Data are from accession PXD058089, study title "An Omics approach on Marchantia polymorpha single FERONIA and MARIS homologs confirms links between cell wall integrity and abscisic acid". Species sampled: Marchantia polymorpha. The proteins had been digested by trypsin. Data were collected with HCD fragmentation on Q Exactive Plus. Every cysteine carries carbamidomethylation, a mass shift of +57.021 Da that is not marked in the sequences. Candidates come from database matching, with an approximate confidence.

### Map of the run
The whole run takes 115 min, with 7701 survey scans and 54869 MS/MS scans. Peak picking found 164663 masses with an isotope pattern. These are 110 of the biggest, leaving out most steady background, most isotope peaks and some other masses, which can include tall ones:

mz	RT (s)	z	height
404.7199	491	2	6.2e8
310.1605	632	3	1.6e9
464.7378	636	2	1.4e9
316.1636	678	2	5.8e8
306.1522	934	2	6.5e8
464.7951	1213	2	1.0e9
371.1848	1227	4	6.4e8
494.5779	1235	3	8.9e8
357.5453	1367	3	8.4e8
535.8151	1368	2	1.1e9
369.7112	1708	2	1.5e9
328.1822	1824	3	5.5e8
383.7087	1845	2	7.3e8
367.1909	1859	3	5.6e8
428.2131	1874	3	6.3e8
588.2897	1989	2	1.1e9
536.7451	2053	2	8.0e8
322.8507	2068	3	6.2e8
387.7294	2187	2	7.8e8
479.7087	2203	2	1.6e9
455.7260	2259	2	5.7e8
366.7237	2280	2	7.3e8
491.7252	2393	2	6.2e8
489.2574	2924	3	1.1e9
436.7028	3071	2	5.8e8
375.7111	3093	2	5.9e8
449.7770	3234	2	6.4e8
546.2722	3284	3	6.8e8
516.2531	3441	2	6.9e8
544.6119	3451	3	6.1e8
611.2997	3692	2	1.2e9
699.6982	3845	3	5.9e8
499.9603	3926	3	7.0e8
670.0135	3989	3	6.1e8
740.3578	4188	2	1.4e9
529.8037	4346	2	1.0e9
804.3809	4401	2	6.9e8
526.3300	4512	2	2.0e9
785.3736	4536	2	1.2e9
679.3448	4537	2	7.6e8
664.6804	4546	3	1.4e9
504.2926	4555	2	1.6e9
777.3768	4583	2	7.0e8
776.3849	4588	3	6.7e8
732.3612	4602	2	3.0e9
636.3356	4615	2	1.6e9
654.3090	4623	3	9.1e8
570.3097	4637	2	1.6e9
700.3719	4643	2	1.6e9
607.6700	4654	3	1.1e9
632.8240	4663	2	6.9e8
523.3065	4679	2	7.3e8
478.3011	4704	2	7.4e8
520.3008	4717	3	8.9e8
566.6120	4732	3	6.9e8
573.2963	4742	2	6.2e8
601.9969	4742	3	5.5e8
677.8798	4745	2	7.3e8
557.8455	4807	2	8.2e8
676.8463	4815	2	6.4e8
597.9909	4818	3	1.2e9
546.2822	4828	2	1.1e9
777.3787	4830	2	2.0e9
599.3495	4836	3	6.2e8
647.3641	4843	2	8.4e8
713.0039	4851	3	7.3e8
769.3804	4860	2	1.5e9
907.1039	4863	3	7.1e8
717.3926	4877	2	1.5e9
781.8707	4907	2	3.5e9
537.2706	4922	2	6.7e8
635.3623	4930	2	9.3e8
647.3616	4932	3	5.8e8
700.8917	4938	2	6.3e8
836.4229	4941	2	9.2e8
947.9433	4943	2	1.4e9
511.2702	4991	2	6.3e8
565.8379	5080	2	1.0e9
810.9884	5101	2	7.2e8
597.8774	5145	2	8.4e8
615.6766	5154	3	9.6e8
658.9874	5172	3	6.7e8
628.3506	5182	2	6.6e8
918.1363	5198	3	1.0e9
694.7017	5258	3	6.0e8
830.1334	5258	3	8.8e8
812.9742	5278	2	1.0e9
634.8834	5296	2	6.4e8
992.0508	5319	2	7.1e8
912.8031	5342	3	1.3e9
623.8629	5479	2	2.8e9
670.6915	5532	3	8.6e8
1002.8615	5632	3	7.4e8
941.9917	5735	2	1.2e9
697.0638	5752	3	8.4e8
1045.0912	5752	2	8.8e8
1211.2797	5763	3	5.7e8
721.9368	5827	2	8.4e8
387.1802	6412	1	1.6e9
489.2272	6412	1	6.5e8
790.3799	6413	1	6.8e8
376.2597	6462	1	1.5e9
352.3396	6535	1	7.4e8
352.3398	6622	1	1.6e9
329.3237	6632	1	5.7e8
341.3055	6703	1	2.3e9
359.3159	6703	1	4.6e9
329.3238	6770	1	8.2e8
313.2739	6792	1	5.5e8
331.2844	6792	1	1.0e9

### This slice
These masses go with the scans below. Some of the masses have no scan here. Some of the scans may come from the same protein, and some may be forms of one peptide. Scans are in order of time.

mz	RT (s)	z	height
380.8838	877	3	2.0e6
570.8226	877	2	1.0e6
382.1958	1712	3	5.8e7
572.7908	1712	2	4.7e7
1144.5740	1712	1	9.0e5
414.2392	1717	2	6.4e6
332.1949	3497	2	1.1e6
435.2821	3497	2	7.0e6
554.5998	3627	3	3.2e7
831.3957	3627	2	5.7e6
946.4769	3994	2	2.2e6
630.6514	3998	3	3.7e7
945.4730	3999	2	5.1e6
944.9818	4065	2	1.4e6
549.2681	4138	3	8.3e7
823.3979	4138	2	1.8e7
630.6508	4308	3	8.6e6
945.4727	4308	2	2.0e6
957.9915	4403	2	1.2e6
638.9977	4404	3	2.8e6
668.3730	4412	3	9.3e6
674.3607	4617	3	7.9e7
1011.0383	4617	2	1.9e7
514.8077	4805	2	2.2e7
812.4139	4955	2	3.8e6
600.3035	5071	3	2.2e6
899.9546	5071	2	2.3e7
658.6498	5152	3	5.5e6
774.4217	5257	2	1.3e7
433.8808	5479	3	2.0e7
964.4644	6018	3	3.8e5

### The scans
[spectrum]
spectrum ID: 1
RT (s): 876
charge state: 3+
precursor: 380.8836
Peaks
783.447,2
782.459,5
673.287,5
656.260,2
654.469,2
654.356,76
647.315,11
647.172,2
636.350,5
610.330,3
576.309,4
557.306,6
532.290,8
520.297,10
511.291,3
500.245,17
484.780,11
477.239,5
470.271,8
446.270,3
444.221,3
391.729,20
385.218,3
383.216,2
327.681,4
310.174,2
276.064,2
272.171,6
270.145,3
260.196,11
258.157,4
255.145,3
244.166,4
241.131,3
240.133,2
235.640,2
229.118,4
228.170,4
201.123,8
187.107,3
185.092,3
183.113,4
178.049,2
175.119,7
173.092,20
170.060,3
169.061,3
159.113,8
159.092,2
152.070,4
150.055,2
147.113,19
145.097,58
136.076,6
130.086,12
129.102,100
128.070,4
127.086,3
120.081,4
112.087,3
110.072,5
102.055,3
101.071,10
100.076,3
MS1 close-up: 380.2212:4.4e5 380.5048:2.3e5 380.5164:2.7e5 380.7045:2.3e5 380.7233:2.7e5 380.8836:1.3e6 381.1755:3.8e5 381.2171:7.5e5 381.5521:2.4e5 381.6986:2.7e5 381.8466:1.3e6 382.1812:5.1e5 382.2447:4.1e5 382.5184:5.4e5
Possible identities:
- TASVKPSPTPR, very strong, 99%
Source protein: THO complex subunit 5 (AXG93_2167s1200, A0A176W5A6)
Fragment matches:
112.087 imm R-NH3
145.097 a(2)+
159.113 internal-SV-CO
173.092 b(2)+
175.119 y(1)+
185.092 internal-PS
187.107 internal-SV
228.170 internal-VK
235.640 y(4)++
255.145 y(2)-NH3+
272.171 y(2)+
327.681 y(6)++
383.216 y(7)-NH3++
391.729 y(7)++
470.271 y(4)+
484.780 y(9)++
511.291 y(10)-H2O++
520.297 y(10)++
557.306 y(5)+
636.350 y(6)-H2O+
654.356 y(6)+

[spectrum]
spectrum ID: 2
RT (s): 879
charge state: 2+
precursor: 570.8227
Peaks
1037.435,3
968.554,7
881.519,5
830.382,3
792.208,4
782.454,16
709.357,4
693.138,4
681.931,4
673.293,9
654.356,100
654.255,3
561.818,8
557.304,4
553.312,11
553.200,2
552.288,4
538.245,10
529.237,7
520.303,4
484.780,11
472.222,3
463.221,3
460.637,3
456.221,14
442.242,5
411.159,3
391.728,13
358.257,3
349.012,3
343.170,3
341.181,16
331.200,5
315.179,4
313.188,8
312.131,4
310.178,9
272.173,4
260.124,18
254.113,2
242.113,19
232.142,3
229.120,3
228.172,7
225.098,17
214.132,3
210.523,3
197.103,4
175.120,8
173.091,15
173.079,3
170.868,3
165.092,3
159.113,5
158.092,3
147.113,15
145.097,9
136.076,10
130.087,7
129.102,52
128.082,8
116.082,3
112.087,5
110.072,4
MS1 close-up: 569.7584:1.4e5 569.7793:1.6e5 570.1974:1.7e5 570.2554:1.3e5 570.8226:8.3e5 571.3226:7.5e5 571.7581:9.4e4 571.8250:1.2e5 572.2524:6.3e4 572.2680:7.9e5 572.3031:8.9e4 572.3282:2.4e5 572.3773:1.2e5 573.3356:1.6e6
Same neutral mass as scan 1, in a different charge state and at about the same time. The peaks in common include that scan's b(2)+, y(1)+, y(2)+, y(5)+, y(6)+, y(7)++, y(9)++ and y(10)++.
Possible identities:
- TASVKPSPTPR, very strong, 99%
Source protein: THO complex subunit 5 (AXG93_2167s1200, A0A176W5A6)
Fragment matches:
112.087 imm R-NH3
145.097 a(2)+
158.092 y(1)-NH3+
173.091 b(2)+
175.120 y(1)+
228.172 internal-VK
242.113 b(3)-H2O+
260.124 b(3)+
272.173 y(2)+
313.188 internal-KPS
341.181 b(4)-H2O+
391.728 y(7)++
484.780 y(9)++
520.303 y(10)++
557.304 y(5)+
561.818 precursor-H2O++
654.356 y(6)+
782.454 y(7)+
881.519 y(8)+
968.554 y(9)+

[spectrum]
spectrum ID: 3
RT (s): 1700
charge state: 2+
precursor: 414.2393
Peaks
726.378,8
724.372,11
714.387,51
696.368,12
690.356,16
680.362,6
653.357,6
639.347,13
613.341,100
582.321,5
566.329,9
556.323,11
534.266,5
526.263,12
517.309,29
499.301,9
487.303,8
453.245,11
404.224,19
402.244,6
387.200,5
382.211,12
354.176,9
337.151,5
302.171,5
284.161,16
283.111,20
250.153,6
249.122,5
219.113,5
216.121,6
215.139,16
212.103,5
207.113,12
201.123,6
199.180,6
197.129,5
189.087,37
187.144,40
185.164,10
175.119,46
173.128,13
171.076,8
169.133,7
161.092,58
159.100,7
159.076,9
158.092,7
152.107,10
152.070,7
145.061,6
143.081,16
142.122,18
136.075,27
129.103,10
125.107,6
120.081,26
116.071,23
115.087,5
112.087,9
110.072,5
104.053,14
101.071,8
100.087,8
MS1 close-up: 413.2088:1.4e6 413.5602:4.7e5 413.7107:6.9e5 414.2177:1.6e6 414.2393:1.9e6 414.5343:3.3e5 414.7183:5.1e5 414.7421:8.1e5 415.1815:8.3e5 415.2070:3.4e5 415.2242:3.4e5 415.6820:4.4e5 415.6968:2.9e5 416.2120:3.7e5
Possible identities:
- LTGGPNIR, strong, 95%
Source protein: Plant heme peroxidase family profile domain-containing protein (AXG93_40s1040, A0A176WBW4)
Fragment matches:
112.087 imm R-NH3
158.092 y(1)-NH3+
175.119 y(1)+
187.144 a(2)+
197.129 b(2)-H2O+
212.103 internal-GGP
215.139 b(2)+
250.153 y(4)++
382.211 internal-GPNI
402.244 y(3)+
499.301 y(4)+
556.323 y(5)+
613.341 y(6)+
653.357 b(7)+
714.387 y(7)+

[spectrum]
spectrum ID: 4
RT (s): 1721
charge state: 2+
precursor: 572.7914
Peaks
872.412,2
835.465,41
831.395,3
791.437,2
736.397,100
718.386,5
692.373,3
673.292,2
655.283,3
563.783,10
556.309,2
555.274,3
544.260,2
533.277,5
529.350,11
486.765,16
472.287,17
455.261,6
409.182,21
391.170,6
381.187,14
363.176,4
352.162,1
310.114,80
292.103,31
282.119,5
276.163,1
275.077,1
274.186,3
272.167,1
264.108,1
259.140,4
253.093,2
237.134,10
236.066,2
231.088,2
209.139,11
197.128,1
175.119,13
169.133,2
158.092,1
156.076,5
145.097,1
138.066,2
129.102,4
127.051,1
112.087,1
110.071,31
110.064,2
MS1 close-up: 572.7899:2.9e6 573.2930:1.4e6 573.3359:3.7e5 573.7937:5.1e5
Possible identities:
- GDHVYTPVTR, very strong, 99%
Source protein: Peptidase A1 domain-containing protein (Mp_4g21390, A0AAF6BCA3)
Fragment matches:
110.071 imm H
112.087 imm R-NH3
158.092 y(1)-NH3+
169.133 internal-PV-CO
175.119 y(1)+
197.128 internal-PV
209.139 internal-HV-CO
237.134 internal-HV
253.093 internal-DH
259.140 y(2)-NH3+
276.163 y(2)+
282.119 a(3)+
292.103 b(3)-H2O+
310.114 b(3)+
352.162 internal-DHV
381.187 a(4)+
391.170 b(4)-H2O+
409.182 b(4)+
455.261 y(4)-NH3+
472.287 y(4)+
486.765 y(8)++
556.309 y(5)-NH3+
563.783 precursor-H2O++
655.283 b(6)-H2O+
673.292 b(6)+
718.386 y(6)-H2O+
736.397 y(6)+
835.465 y(7)+

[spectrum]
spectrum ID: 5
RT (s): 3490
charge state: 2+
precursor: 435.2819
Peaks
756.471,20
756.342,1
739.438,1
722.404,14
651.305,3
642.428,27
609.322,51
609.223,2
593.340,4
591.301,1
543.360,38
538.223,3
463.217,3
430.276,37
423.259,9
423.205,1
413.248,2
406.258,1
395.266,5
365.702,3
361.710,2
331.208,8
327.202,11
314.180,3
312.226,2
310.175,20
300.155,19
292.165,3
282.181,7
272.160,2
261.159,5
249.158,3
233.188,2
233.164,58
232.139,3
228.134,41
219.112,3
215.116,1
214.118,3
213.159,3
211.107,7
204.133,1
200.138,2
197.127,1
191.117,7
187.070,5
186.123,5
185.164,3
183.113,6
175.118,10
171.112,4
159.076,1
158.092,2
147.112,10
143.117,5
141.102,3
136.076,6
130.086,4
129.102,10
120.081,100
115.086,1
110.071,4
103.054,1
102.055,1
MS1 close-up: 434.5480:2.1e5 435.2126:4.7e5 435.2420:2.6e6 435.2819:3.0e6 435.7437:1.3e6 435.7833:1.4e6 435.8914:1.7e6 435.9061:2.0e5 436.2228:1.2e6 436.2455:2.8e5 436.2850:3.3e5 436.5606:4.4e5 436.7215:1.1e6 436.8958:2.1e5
Possible identities:
- INVIVVGR, very strong, 99%
Source protein: Uncharacterized protein (AXG93_3426s1170, A0A176VC39)
Fragment matches:
158.092 y(1)-NH3+
175.118 y(1)+
200.138 a(2)+
211.107 b(2)-NH3+
215.116 y(2)-NH3+
228.134 b(2)+
232.139 y(2)+
310.175 b(3)-NH3+
312.226 internal-VIV
314.180 y(3)-NH3+
327.202 b(3)+
331.208 y(3)+
413.248 y(4)-NH3+
423.259 b(4)-NH3+
430.276 y(4)+
543.360 y(5)+
642.428 y(6)+
739.438 y(7)-NH3+
756.471 y(7)+

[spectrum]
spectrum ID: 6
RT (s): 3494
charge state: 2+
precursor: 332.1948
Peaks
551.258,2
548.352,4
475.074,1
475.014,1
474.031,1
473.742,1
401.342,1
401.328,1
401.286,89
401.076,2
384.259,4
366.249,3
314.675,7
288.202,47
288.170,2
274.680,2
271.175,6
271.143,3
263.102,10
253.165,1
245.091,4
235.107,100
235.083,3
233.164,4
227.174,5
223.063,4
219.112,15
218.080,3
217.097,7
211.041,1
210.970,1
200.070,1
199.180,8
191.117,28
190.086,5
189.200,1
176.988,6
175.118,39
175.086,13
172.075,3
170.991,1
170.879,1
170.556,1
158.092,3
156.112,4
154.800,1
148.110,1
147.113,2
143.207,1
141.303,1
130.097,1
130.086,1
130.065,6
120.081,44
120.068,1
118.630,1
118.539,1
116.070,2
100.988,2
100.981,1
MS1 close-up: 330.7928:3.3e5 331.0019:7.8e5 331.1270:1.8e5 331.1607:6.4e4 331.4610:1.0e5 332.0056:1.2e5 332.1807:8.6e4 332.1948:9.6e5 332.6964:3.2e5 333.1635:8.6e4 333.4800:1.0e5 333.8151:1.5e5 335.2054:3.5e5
Possible identities: no reliable match

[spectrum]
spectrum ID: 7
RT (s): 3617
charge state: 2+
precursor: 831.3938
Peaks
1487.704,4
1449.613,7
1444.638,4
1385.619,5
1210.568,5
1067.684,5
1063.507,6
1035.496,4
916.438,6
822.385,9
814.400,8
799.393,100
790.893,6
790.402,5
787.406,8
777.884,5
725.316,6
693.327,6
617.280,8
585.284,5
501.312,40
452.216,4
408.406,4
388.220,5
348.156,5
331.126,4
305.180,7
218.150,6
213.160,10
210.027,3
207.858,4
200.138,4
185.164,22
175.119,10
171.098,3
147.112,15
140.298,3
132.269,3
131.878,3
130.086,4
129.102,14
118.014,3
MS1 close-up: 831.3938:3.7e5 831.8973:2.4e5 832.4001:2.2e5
Possible identities:
- IVTDTDRDFFM[+15.9949]SAK, very strong, 99%
Source protein: ATP-dependent Clp protease proteolytic subunit (AXG93_1603s1010, A0A176VUW5)
Fragment matches:
129.102 y(1)-H2O+
130.086 y(1)-NH3+
147.112 y(1)+
185.164 a(2)+
200.138 y(2)-H2O+
213.160 b(2)+
218.150 y(2)+
305.180 y(3)+
388.220 y(4)-CH4SO+
452.216 y(4)+
585.284 y(10)-CH4SO++
617.280 y(10)++
725.316 y(12)++
799.393 precursor-CH4SO++
822.385 precursor-H2O++
916.438 b(8)+
1063.507 b(9)+
1210.568 b(10)+
1385.619 y(12)-CH4SO+
1444.638 b(12)+
1449.613 y(12)+

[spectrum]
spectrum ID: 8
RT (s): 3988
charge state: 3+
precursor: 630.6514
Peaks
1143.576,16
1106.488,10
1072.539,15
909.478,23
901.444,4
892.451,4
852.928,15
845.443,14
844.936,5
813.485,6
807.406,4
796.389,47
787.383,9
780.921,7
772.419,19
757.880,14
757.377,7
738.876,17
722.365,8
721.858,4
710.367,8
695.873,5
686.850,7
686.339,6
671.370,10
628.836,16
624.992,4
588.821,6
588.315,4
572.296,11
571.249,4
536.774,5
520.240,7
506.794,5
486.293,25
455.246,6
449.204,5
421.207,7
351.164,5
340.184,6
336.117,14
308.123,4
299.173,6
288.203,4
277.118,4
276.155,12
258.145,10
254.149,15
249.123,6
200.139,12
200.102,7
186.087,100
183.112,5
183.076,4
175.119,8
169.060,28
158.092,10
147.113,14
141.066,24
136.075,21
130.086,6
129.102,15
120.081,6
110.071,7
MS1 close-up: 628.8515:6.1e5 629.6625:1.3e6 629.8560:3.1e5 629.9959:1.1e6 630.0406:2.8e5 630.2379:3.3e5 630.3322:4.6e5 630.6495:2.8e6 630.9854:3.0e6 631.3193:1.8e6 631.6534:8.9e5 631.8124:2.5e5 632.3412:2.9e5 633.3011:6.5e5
Possible identities:
- ANLN[+0.9840]GYLAYHTGQPLEK, very strong, 99%
Source protein: ATP-dependent Clp protease proteolytic subunit (AXG93_1603s1010, A0A176VUW5)
Fragment matches:
110.071 imm H
129.102 y(1)-H2O+
130.086 y(1)-NH3+
136.075 imm Y
147.113 y(1)+
158.092 a(2)+
169.060 b(2)-NH3+
186.087 b(2)+
258.145 y(2)-H2O+
276.155 y(2)+
299.173 b(3)+
336.117 internal-N[+0.9840]GY
340.184 internal-PLE
449.204 internal-LN[+0.9840]GY
455.246 y(8)++
486.293 y(4)+
536.774 y(9)++
572.296 y(10)++
628.836 y(11)++
671.370 y(6)+
710.367 y(12)++
738.876 y(13)++
772.419 y(7)+
787.383 y(14)-H2O++
796.389 y(14)++
852.928 y(15)++
892.451 y(8)-NH3+
901.444 y(16)-NH3++
909.478 y(8)+
1072.539 y(9)+
1143.576 y(10)+

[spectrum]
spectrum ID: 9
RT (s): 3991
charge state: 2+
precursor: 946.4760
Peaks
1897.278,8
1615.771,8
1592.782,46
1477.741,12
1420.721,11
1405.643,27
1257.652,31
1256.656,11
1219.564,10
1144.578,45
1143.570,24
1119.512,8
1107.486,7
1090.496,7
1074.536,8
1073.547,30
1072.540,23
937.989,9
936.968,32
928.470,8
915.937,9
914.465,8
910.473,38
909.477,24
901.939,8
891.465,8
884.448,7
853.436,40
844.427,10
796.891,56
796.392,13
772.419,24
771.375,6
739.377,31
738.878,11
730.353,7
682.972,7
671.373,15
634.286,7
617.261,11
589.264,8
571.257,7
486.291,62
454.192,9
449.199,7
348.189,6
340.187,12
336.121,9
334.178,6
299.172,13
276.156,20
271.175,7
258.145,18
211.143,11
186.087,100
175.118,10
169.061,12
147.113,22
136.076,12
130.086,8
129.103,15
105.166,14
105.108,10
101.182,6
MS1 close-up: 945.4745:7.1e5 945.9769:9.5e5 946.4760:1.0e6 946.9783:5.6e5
Possible identities:
- ANLN[+0.9840]GYLAYHTGQPLEK as its M+2 isotope, strong, 90%
Source protein: ATP-dependent Clp protease proteolytic subunit (AXG93_1603s1010, A0A176VUW5)
Fragment matches:
129.103 y(1)-H2O+
130.086 y(1)-NH3+
136.076 imm Y
147.113 y(1)+
169.061 b(2)-NH3+
186.087 b(2)+
211.143 internal-PL
258.145 y(2)-H2O+
271.175 a(3)+
276.156 y(2)+
299.172 b(3)+
334.178 internal-GYL
336.121 internal-N[+0.9840]GY
340.187 internal-PLE
348.189 internal-YLA
449.199 internal-LN[+0.9840]GY
454.192 b(5)-NH3+
486.291 y(4)+
617.261 b(6)-NH3+
634.286 b(6)+
671.373 y(6)+
738.878 y(13)++
739.377 y(13)++ iso1
772.419 y(7)+
796.392 y(14)++
796.891 y(14)++ iso1
844.427 y(15)-NH3++
891.465 y(8)-H2O+
909.477 y(8)+
910.473 y(8)+ iso1
936.968 precursor-NH3++
1072.540 y(9)+
1073.547 y(9)+ iso1
1143.570 y(10)+
1144.578 y(10)+ iso1
1219.564 b(11)+
1256.656 y(11)+
1257.652 y(11)+ iso1

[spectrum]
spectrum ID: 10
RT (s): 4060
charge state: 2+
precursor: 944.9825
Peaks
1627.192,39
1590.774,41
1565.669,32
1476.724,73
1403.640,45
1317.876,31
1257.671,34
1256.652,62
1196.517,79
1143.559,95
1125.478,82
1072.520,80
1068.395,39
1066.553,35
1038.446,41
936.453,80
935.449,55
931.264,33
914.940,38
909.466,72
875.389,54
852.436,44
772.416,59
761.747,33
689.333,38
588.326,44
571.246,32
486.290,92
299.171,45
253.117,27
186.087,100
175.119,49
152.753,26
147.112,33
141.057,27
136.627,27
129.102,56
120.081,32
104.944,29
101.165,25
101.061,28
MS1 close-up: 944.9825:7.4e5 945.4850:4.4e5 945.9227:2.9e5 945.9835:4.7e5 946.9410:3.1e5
Against scan 8, the neutral mass is about 0.98 Da lighter. Shared peaks include scan 8's b(2)+, b(3)+, y(1)+, y(4)+, y(7)+, y(8)+, y(9)+ and y(10)+. Moved by the same mass, divided by the ion's charge: that scan's y(15)++ to 852.436.
Possible identities:
- ANLNGYLAYHTGQPLEK, very strong, 99%
Source protein: ATP-dependent Clp protease proteolytic subunit (AXG93_1603s1010, A0A176VUW5)
Fragment matches:
129.102 y(1)-H2O+
147.112 y(1)+
186.087 b(2)+
299.171 b(3)+
486.290 y(4)+
772.416 y(7)+
852.436 y(15)++
909.466 y(8)+
936.453 precursor-NH3++
1072.520 y(9)+
1143.559 y(10)+
1256.652 y(11)+
1403.640 b(13)+
1476.724 y(13)+
1590.774 y(14)+

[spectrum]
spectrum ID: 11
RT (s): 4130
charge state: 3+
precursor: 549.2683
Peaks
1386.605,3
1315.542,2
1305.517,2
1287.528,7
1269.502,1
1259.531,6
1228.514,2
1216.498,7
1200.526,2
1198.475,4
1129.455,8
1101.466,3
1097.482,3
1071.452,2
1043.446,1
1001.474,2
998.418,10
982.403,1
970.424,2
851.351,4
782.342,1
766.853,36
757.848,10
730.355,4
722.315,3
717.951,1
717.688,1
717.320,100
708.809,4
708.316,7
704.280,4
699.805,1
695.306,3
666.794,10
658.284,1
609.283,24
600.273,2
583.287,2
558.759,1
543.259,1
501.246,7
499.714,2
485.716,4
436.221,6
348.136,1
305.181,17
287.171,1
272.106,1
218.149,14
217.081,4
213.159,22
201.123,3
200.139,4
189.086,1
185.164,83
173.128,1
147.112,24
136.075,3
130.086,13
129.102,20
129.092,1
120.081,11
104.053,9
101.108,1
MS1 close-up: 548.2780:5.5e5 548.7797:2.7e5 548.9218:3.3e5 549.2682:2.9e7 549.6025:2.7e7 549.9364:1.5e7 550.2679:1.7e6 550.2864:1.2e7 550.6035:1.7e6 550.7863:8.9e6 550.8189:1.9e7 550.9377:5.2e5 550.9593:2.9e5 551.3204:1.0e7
Compared with scan 7, the neutral mass is about 15.99 Da lighter. Shared peaks include scan 7's b(2)+, y(1)+, y(2)+ and y(3)+. Shifted by that mass, divided by the ion's charge: that scan's y(4)+ to 436.221, y(10)++ to 609.283, y(12)++ to 717.320.
Possible identities:
- IVTDTDRDFFMSAK, very strong, 99%
Source protein: ATP-dependent Clp protease proteolytic subunit (AXG93_1603s1010, A0A176VUW5)
Fragment matches:
101.108 imm K
104.053 imm M
120.081 imm F
129.102 y(1)-H2O+
130.086 y(1)-NH3+
147.112 y(1)+
185.164 a(2)+
189.086 internal-TD-CO
200.139 y(2)-H2O+
201.123 y(2)-NH3+
213.159 b(2)+
217.081 internal-TD
218.149 y(2)+
287.171 y(3)-H2O+
305.181 y(3)+
436.221 y(4)+
501.246 y(8)++
543.259 precursor-H2O+++
558.759 y(9)++
583.287 y(5)+
600.273 y(10)-H2O++
609.283 y(10)++
658.284 y(11)-NH3++
666.794 y(11)++
708.316 y(12)-H2O++
708.809 y(12)-NH3++
717.320 y(12)++
730.355 y(6)+
757.848 y(13)-H2O++
766.853 y(13)++
1200.526 y(10)-NH3+

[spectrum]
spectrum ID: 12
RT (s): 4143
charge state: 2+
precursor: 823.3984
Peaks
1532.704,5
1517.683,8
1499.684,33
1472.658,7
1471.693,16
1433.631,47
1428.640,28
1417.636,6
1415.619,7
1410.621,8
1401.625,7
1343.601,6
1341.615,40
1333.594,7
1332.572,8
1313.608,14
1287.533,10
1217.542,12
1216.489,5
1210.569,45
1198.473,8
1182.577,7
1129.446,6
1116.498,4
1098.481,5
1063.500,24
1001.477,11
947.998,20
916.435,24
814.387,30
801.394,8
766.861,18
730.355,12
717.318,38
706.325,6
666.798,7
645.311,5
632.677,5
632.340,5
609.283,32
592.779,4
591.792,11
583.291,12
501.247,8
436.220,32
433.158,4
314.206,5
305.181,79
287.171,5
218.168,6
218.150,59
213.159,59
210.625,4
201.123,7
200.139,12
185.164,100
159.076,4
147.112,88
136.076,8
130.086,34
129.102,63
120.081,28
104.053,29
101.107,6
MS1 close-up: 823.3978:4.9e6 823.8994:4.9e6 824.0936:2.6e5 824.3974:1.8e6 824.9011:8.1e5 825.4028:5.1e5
The same neutral mass as scan 11, at another charge and at about the same time. Recurring here: scan 11's y(4)+, y(5)+, y(6)+, y(8)++, y(10)++, y(11)++, y(12)++ and y(13)++.
Possible identities:
- IVTDTDRDFFMSAK, very strong, 99%
Source protein: ATP-dependent Clp protease proteolytic subunit (AXG93_1603s1010, A0A176VUW5)
Fragment matches:
101.107 imm K
104.053 imm M
120.081 imm F
129.102 y(1)-H2O+
130.086 y(1)-NH3+
147.112 y(1)+
159.076 internal-SA
185.164 a(2)+
200.139 y(2)-H2O+
201.123 y(2)-NH3+
213.159 b(2)+
218.150 y(2)+
287.171 y(3)-H2O+
305.181 y(3)+
314.206 b(3)+
433.158 internal-TDTD
436.220 y(4)+
501.247 y(8)++
583.291 y(5)+
609.283 y(10)++
645.311 b(6)+
666.798 y(11)++
717.318 y(12)++
730.355 y(6)+
766.861 y(13)++
801.394 b(7)+
814.387 precursor-H2O++
916.435 b(8)+
1001.477 y(8)+
1063.500 b(9)+
1116.498 y(9)+
1182.577 a(10)+
1210.569 b(10)+
1217.542 y(10)+
1313.608 a(11)+
1332.572 y(11)+
1341.615 b(11)+
1410.621 b(12)-H2O+
1415.619 y(12)-H2O+
1428.640 b(12)+
1433.631 y(12)+
1471.693 a(13)+
1499.684 b(13)+
1532.704 y(13)+

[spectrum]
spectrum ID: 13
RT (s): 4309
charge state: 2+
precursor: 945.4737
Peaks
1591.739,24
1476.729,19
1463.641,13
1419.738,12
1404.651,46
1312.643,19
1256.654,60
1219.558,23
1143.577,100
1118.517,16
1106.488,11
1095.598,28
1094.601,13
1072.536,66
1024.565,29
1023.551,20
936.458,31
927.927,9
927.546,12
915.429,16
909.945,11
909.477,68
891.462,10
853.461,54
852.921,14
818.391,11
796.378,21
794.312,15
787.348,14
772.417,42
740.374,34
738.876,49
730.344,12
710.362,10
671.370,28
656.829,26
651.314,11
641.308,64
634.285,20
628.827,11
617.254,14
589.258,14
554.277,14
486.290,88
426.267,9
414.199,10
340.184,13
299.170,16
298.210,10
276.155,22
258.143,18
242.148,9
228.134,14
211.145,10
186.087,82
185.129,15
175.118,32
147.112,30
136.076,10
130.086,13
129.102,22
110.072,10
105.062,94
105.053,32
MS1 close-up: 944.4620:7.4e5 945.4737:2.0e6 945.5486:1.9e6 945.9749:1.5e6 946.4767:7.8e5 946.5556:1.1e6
Same neutral mass as scan 8, in a different charge state, but 5 min later. Shared peaks include that scan's y(8)+, y(9)+, y(10)+, y(11)++, y(12)++, y(13)++, y(14)++ and y(15)++.
Possible identities:
- ANLN[+0.9840]GYLAYHTGQPLEK, very strong, 99%
Source protein: ATP-dependent Clp protease proteolytic subunit (AXG93_1603s1010, A0A176VUW5)
Fragment matches:
110.072 imm H
129.102 y(1)-H2O+
130.086 y(1)-NH3+
136.076 imm Y
147.112 y(1)+
185.129 internal-LA
186.087 b(2)+
211.145 internal-PL
228.134 internal-NL
258.143 y(2)-H2O+
276.155 y(2)+
299.170 b(3)+
340.184 internal-PLE
414.199 b(4)+
486.290 y(4)+
617.254 b(6)-NH3+
628.827 y(11)++
634.285 b(6)+
671.370 y(6)+
710.362 y(12)++
730.344 b(7)-NH3+
738.876 y(13)++
772.417 y(7)+
796.378 y(14)++
818.391 b(8)+
852.921 y(15)++
891.462 y(8)-H2O+
909.477 y(8)+
909.945 y(16)++
936.458 precursor-H2O++
1072.536 y(9)+
1118.517 b(10)+
1143.577 y(10)+
1219.558 b(11)+
1256.654 y(11)+
1404.651 b(13)+
1419.738 y(12)+
1476.729 y(13)+

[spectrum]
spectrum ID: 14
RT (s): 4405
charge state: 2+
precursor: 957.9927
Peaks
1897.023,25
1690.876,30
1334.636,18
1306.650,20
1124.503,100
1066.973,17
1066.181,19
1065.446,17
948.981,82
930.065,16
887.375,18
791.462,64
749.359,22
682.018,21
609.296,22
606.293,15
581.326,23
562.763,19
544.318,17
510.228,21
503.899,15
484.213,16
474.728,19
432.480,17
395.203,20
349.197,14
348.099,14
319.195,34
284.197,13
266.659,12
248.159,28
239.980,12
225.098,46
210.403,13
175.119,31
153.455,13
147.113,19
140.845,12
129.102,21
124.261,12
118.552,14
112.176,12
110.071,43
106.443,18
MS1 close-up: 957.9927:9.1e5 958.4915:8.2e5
Possible identities:
- HSGIDVQCQVPLYVATK, very strong, 99%
Source protein: Uncharacterized protein (AXG93_3426s1170, A0A176VC39)
Fragment matches:
110.071 imm H
129.102 y(1)-H2O+
147.113 y(1)+
225.098 b(2)+
248.159 y(2)+
319.195 y(3)+
395.203 b(4)+
510.228 b(5)+
562.763 b(10)++
581.326 y(5)+
609.296 b(6)+
749.359 b(13)++
791.462 y(7)+
948.981 precursor-H2O++
1124.503 b(10)+
1306.650 a(12)+
1334.636 b(12)+
1690.876 y(15)+

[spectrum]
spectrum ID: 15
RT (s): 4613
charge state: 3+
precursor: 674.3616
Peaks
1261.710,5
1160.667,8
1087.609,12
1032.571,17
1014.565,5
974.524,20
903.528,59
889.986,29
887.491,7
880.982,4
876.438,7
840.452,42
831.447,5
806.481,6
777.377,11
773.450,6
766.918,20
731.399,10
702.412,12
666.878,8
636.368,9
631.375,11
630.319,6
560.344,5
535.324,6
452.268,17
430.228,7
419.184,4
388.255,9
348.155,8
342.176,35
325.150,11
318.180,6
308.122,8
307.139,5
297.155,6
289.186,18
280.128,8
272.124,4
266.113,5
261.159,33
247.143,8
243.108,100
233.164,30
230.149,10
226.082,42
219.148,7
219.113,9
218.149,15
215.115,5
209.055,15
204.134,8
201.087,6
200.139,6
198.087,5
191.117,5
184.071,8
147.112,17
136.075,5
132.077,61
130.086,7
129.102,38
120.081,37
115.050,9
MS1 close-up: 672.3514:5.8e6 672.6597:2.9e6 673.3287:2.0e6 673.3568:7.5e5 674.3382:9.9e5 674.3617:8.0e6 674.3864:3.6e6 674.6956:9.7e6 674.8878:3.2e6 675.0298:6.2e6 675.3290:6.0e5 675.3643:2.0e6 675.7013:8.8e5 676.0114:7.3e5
Possible identities:
- NQVFAEATKEPGLTFVAAK, very strong, 99%
Source protein: Peptidase A1 domain-containing protein (Mp_4g21390, A0AAF6BCA3)
Fragment matches:
120.081 imm F
129.102 y(1)-H2O+
130.086 y(1)-NH3+
147.112 y(1)+
191.117 internal-FA-CO
200.139 y(2)-H2O+
201.087 internal-AE
215.115 a(2)+
218.149 y(2)+
219.113 internal-FA
219.148 internal-VF-CO
226.082 b(2)-NH3+
230.149 internal-TK
243.108 b(2)+
247.143 internal-VF
272.124 internal-AEA
289.186 y(3)+
318.180 internal-VFA
325.150 b(3)-NH3+
342.176 b(3)+
348.155 internal-FAE
388.255 y(4)+
430.228 internal-EATK
452.268 y(9)++
535.324 y(5)+
636.368 y(6)+
666.878 y(13)++
731.399 y(14)++
766.918 y(15)++
806.481 y(8)+
831.447 y(16)-H2O++
840.452 y(16)++
880.982 y(17)-H2O++
889.986 y(17)++
903.528 y(9)+
1014.565 y(10)-H2O+
1032.571 y(10)+
1160.667 y(11)+
1261.710 y(12)+

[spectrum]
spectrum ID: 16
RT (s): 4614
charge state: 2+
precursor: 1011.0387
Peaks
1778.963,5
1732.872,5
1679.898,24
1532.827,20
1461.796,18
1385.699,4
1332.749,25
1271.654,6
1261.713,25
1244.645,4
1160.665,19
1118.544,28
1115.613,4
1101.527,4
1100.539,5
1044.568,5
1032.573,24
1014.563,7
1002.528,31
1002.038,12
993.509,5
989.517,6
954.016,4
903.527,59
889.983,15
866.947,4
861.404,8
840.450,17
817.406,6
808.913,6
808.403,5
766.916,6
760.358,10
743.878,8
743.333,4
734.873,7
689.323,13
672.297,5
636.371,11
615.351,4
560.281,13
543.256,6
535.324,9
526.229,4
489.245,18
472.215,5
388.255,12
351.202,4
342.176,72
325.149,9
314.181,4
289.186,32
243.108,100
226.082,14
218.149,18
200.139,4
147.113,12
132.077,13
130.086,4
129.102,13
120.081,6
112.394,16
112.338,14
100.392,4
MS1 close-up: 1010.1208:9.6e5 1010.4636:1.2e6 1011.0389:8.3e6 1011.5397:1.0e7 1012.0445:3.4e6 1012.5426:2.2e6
Same neutral mass as scan 15, at another charge and at about the same time. Shared peaks include that scan's y(6)+, y(9)+, y(10)+, y(11)+, y(12)+, y(15)++, y(16)++ and y(17)++.
Possible identities:
- NQVFAEATKEPGLTFVAAK, very strong, 99%
Source protein: Peptidase A1 domain-containing protein (Mp_4g21390, A0AAF6BCA3)
Fragment matches:
120.081 imm F
129.102 y(1)-H2O+
130.086 y(1)-NH3+
147.113 y(1)+
200.139 y(2)-H2O+
218.149 y(2)+
226.082 b(2)-NH3+
243.108 b(2)+
289.186 y(3)+
314.181 a(3)+
325.149 b(3)-NH3+
342.176 b(3)+
388.255 y(4)+
472.215 b(4)-NH3+
489.245 b(4)+
535.324 y(5)+
543.256 b(5)-NH3+
560.281 b(5)+
615.351 internal-PGLTFV
636.371 y(6)+
672.297 b(6)-NH3+
689.323 b(6)+
734.873 b(14)-H2O++
743.333 b(7)-NH3+
743.878 b(14)++
760.358 b(7)+
766.916 y(15)++
808.403 b(15)-H2O++
817.406 b(15)++
840.450 y(16)++
861.404 b(8)+
866.947 b(16)++
889.983 y(17)++
903.527 y(9)+
954.016 y(18)++
1002.038 precursor-H2O++
1002.528 precursor-NH3++
1014.563 y(10)-H2O+
1032.573 y(10)+
1100.539 b(10)-H2O+
1101.527 b(10)-NH3+
1118.544 b(10)+
1160.665 y(11)+
1261.713 y(12)+
1332.749 y(13)+
1385.699 b(13)+
1461.796 y(14)+
1532.827 y(15)+
1679.898 y(16)+
1732.872 b(16)+
1778.963 y(17)+

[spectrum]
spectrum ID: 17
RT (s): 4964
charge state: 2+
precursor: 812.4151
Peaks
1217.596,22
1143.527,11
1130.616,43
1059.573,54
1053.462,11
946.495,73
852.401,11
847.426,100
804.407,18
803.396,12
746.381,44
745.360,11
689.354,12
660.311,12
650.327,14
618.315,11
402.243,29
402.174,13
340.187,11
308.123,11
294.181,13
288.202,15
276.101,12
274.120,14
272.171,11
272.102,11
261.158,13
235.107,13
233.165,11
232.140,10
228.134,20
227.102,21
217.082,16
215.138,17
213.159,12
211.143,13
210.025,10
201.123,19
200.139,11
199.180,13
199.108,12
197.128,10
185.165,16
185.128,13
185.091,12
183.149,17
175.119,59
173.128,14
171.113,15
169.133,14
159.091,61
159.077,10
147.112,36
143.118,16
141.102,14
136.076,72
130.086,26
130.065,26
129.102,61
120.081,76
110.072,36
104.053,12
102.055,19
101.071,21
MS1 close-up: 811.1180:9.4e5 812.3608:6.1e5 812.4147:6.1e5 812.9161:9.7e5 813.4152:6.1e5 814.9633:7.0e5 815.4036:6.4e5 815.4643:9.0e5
Possible identities:
- YGSWALVTGATDGIGR, strong, 90%
Source protein: Uncharacterized protein (AXG93_3426s1170, A0A176VC39)
Fragment matches:
136.076 imm Y
143.118 internal-GI-CO
159.077 internal-TG
159.091 imm W
171.113 internal-GI
173.128 internal-VT-CO
175.119 y(1)+
185.128 internal-AL
185.165 internal-LV-CO
201.123 internal-VT
213.159 internal-LV
217.082 internal-TD
228.134 internal-GIG
232.140 y(2)+
274.120 internal-SW
308.123 b(3)+
402.174 internal-GSWA
402.243 y(4)+
618.315 y(6)+
660.311 b(6)-H2O+
689.354 y(7)+
746.381 y(8)+
803.396 precursor-H2O++
847.426 y(9)+
946.495 y(10)+
1059.573 y(11)+
1130.616 y(12)+

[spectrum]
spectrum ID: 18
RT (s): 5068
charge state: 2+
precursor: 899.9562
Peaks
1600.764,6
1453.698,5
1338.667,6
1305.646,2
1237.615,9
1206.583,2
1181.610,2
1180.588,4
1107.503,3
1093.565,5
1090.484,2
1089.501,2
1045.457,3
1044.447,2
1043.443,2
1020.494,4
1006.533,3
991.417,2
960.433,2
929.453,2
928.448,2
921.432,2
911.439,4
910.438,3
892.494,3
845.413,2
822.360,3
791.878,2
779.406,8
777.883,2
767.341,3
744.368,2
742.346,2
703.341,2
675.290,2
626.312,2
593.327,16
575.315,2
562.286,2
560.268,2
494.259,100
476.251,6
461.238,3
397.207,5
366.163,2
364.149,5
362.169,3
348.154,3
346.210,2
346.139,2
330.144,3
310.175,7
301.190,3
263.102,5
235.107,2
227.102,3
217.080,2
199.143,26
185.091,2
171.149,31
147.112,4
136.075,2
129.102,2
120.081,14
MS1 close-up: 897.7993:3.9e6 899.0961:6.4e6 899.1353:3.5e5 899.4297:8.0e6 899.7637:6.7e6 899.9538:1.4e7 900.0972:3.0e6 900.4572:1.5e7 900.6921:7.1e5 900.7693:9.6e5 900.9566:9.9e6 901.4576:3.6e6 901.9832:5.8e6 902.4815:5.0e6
Possible identities:
- VVFDTGSSNLWVPSYK, very strong, 99%
Source protein: Peptidase A1 domain-containing protein (Mp_4g21390, A0AAF6BCA3)
Fragment matches:
120.081 imm F
129.102 y(1)-H2O+
136.075 imm Y
147.112 y(1)+
171.149 a(2)+
185.091 internal-PS
199.143 b(2)+
217.080 internal-DT
235.107 internal-FD-CO
263.102 internal-FD
310.175 y(2)+
330.144 internal-PSY-H2O
346.139 internal-FDT-H2O
346.210 b(3)+
348.154 internal-PSY
362.169 internal-VFD
364.149 internal-FDT
397.207 y(3)+
461.238 b(4)+
476.251 y(4)-H2O+
494.259 y(4)+
562.286 b(5)+
575.315 y(5)-H2O+
593.327 y(5)+
779.406 y(6)+
791.878 y(14)-H2O++
892.494 y(7)+
1006.533 y(8)+
1020.494 b(10)+
1093.565 y(9)+
1180.588 y(10)+
1206.583 b(11)+
1237.615 y(11)+
1305.646 b(12)+
1338.667 y(12)+
1453.698 y(13)+
1600.764 y(14)+

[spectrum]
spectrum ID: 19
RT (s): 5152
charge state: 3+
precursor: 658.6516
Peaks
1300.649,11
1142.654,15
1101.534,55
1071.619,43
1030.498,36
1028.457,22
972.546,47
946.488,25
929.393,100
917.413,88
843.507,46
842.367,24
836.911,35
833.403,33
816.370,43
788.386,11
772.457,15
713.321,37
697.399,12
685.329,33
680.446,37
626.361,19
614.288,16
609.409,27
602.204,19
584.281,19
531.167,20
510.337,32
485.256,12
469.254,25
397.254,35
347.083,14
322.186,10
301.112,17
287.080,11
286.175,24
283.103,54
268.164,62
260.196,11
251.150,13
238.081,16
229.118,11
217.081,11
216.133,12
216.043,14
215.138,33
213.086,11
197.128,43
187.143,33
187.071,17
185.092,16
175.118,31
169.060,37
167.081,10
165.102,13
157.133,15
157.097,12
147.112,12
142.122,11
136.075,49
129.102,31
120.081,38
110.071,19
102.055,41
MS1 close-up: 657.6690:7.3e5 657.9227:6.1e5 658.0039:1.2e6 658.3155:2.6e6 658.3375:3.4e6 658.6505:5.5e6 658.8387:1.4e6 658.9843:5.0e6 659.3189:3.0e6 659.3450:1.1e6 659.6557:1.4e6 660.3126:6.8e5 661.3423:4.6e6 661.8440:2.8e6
Possible identities:
- SKYPDIELVSEEDFFR, very strong, 99%
Source protein: THO complex subunit 5 (AXG93_2167s1200, A0A176W5A6)
Fragment matches:
102.055 imm E
120.081 imm F
136.075 imm Y
175.118 y(1)+
216.133 b(2)+
322.186 y(2)+
469.254 y(3)+
584.281 y(4)+
713.321 y(5)+
816.370 b(7)-NH3+
833.403 b(7)+
842.367 y(6)+
929.393 y(7)+
946.488 b(8)+
1028.457 y(8)+
Looks chimeric with: EGNPSMGCAVEYAVLHLK, charge 3, m/z 658.99; its peaks: y(1)+ 147.112, b(2)+ 187.071, y(2)+ 260.196, b(3)+ 301.112, y(3)+ 397.254, y(4)+ 510.337, y(5)+ 609.409, y(6)+ 680.446, y(7)+ 843.507, y(8)+ 972.546, y(9)+ 1071.619, y(10)+ 1142.654

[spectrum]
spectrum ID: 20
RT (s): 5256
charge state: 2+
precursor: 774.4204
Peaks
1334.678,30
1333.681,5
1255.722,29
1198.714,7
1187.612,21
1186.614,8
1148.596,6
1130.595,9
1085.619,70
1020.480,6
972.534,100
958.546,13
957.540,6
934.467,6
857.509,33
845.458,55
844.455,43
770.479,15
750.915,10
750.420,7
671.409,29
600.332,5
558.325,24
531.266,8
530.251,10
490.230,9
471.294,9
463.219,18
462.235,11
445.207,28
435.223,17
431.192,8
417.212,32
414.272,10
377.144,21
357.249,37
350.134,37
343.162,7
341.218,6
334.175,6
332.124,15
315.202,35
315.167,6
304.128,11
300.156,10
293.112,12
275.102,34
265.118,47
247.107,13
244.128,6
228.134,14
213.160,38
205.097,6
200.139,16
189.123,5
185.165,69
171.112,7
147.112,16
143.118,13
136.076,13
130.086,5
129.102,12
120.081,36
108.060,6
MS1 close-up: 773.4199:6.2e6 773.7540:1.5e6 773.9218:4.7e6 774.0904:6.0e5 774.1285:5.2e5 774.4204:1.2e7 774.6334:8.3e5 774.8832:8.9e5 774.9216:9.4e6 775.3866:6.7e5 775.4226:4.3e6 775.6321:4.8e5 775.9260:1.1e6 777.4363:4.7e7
Possible identities:
- EYGLIDSVISNPLK, very strong, 99%
Source protein: ATP-dependent Clp protease proteolytic subunit (AXG93_1603s1010, A0A176VUW5)
Fragment matches:
129.102 y(1)-H2O+
130.086 y(1)-NH3+
136.076 imm Y
143.118 internal-GL-CO
147.112 y(1)+
171.112 internal-GL
185.165 internal-VI-CO
213.160 internal-VI
265.118 a(2)+
275.102 b(2)-H2O+
293.112 b(2)+
315.167 internal-ISN
332.124 b(3)-H2O+
334.175 internal-YGL
350.134 b(3)+
357.249 y(3)+
435.223 a(4)+
445.207 b(4)-H2O+
463.219 b(4)+
471.294 y(4)+
558.325 y(5)+
671.409 y(6)+
770.479 y(7)+
857.509 y(8)+
972.534 y(9)+
1085.619 y(10)+
1198.714 y(11)+
1255.722 y(12)+

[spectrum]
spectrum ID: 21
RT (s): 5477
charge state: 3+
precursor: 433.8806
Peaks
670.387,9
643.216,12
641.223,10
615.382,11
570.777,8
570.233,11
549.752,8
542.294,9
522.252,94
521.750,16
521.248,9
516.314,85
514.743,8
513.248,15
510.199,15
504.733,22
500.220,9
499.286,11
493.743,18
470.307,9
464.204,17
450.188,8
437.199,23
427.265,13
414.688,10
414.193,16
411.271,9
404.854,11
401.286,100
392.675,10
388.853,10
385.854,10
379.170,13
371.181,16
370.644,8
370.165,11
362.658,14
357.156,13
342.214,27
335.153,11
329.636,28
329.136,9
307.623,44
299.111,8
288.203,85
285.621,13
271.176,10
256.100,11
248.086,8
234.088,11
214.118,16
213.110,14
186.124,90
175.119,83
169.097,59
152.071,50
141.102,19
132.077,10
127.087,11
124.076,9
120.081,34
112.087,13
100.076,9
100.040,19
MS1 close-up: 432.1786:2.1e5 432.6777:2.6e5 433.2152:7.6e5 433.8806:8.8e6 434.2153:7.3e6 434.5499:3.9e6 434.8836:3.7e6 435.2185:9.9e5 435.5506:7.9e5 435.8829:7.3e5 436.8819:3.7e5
Possible identities: unassigned

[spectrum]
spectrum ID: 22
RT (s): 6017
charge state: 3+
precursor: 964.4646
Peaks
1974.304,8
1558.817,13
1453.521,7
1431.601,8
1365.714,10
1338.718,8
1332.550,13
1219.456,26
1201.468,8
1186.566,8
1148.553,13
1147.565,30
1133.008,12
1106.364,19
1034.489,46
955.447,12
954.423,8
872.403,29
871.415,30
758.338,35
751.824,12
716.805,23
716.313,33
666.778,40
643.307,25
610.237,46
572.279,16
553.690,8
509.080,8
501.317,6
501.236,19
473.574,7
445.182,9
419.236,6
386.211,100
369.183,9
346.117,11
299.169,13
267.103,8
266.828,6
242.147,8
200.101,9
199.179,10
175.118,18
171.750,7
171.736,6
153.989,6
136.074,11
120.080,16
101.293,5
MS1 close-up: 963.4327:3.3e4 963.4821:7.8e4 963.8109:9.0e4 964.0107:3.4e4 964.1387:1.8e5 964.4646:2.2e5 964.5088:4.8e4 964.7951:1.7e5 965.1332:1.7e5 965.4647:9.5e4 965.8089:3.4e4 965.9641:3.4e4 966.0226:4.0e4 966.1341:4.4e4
Possible identities:
- CGGAVDDDMANLIVAQLLYLDAADPNR as its M+1 isotope, very strong, 99%
Source protein: ATP-dependent Clp protease proteolytic subunit (AXG93_1603s1010, A0A176VUW5)
Fragment matches:
136.074 imm Y
175.118 y(1)+
200.101 internal-AQ
242.147 internal-QL
299.169 internal-ANL
346.117 b(4)+
369.183 y(3)-NH3+
386.211 y(3)+
445.182 b(5)+
501.236 y(4)+
572.279 y(5)+
643.307 y(6)+
758.338 y(7)+
871.415 y(8)+
1034.489 y(9)+
1106.364 b(11)+
1147.565 y(10)+
1201.468 b(12)-H2O+
1219.456 b(12)+
1332.550 b(13)+
1431.601 b(14)+
1558.817 y(14)+

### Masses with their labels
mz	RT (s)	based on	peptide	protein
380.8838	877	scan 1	TASVKPSPTPR	THO complex subunit 5 (A0A176W5A6)
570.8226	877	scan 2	TASVKPSPTPR	THO complex subunit 5 (A0A176W5A6)
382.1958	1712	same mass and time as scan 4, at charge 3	GDHVYTPVTR	Peptidase A1 domain-containing protein (A0AAF6BCA3)
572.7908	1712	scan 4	GDHVYTPVTR	Peptidase A1 domain-containing protein (A0AAF6BCA3)
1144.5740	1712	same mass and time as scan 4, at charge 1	GDHVYTPVTR	Peptidase A1 domain-containing protein (A0AAF6BCA3)
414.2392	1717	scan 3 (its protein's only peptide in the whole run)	LTGGPNIR	Plant heme peroxidase family profile domain-containing protein (A0A176WBW4) (rests on one peptide)
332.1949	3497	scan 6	unlabelled	-
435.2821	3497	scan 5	INVIVVGR	Uncharacterized protein (A0A176VC39)
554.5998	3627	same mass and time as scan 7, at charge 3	IVTDTDRDFFM[+15.9949]SAK	ATP-dependent Clp protease proteolytic subunit (A0A176VUW5)
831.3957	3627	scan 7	IVTDTDRDFFM[+15.9949]SAK	ATP-dependent Clp protease proteolytic subunit (A0A176VUW5)
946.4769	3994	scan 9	ANLN[+0.9840]GYLAYHTGQPLEK as its M+2 isotope	ATP-dependent Clp protease proteolytic subunit (A0A176VUW5)
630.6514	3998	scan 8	ANLN[+0.9840]GYLAYHTGQPLEK	ATP-dependent Clp protease proteolytic subunit (A0A176VUW5)
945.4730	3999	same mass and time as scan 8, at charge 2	ANLN[+0.9840]GYLAYHTGQPLEK	ATP-dependent Clp protease proteolytic subunit (A0A176VUW5)
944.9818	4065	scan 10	ANLNGYLAYHTGQPLEK	ATP-dependent Clp protease proteolytic subunit (A0A176VUW5)
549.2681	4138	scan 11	IVTDTDRDFFMSAK	ATP-dependent Clp protease proteolytic subunit (A0A176VUW5)
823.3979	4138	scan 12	IVTDTDRDFFMSAK	ATP-dependent Clp protease proteolytic subunit (A0A176VUW5)
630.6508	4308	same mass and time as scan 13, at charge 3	ANLN[+0.9840]GYLAYHTGQPLEK	ATP-dependent Clp protease proteolytic subunit (A0A176VUW5)
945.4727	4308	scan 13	ANLN[+0.9840]GYLAYHTGQPLEK	ATP-dependent Clp protease proteolytic subunit (A0A176VUW5)
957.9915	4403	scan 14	HSGIDVQCQVPLYVATK	Uncharacterized protein (A0A176VC39)
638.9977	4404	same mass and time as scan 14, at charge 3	HSGIDVQCQVPLYVATK	Uncharacterized protein (A0A176VC39)
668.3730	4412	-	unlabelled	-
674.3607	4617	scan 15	NQVFAEATKEPGLTFVAAK	Peptidase A1 domain-containing protein (A0AAF6BCA3)
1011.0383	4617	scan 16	NQVFAEATKEPGLTFVAAK	Peptidase A1 domain-containing protein (A0AAF6BCA3)
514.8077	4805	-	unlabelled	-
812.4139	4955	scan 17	YGSWALVTGATDGIGR	Uncharacterized protein (A0A176VC39)
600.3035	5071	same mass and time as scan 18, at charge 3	VVFDTGSSNLWVPSYK	Peptidase A1 domain-containing protein (A0AAF6BCA3)
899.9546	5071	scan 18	VVFDTGSSNLWVPSYK	Peptidase A1 domain-containing protein (A0AAF6BCA3)
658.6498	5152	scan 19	SKYPDIELVSEEDFFR	THO complex subunit 5 (A0A176W5A6)
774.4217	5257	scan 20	EYGLIDSVISNPLK	ATP-dependent Clp protease proteolytic subunit (A0A176VUW5)
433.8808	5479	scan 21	unlabelled	-
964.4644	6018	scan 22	CGGAVDDDMANLIVAQLLYLDAADPNR as its M+1 isotope	ATP-dependent Clp protease proteolytic subunit (A0A176VUW5)

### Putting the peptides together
- Scans 1, 2 and 19: 2 peptides of THO complex subunit 5 (AXG93_2167s1200, A0A176W5A6). These scans cover residues 105-120 and 633-643 of its 880 residues.
- Scans 4, 15, 16 and 18: 3 peptides of Peptidase A1 domain-containing protein (Mp_4g21390, A0AAF6BCA3). These scans cover residues 97-112, 167-185 and 248-257 of its 506 residues.
- Scans 5, 14 and 17: 3 peptides of Uncharacterized protein (AXG93_3426s1170, A0A176VC39). These scans cover residues 48-63, 74-81 and 223-239 of its 316 residues.
- Scans 7, 8, 9, 10, 11, 12, 13, 20 and 22: 4 peptides of ATP-dependent Clp protease proteolytic subunit (AXG93_1603s1010, A0A176VUW5). These scans cover residues 125-151, 241-271 and 275-288 of its 299 residues.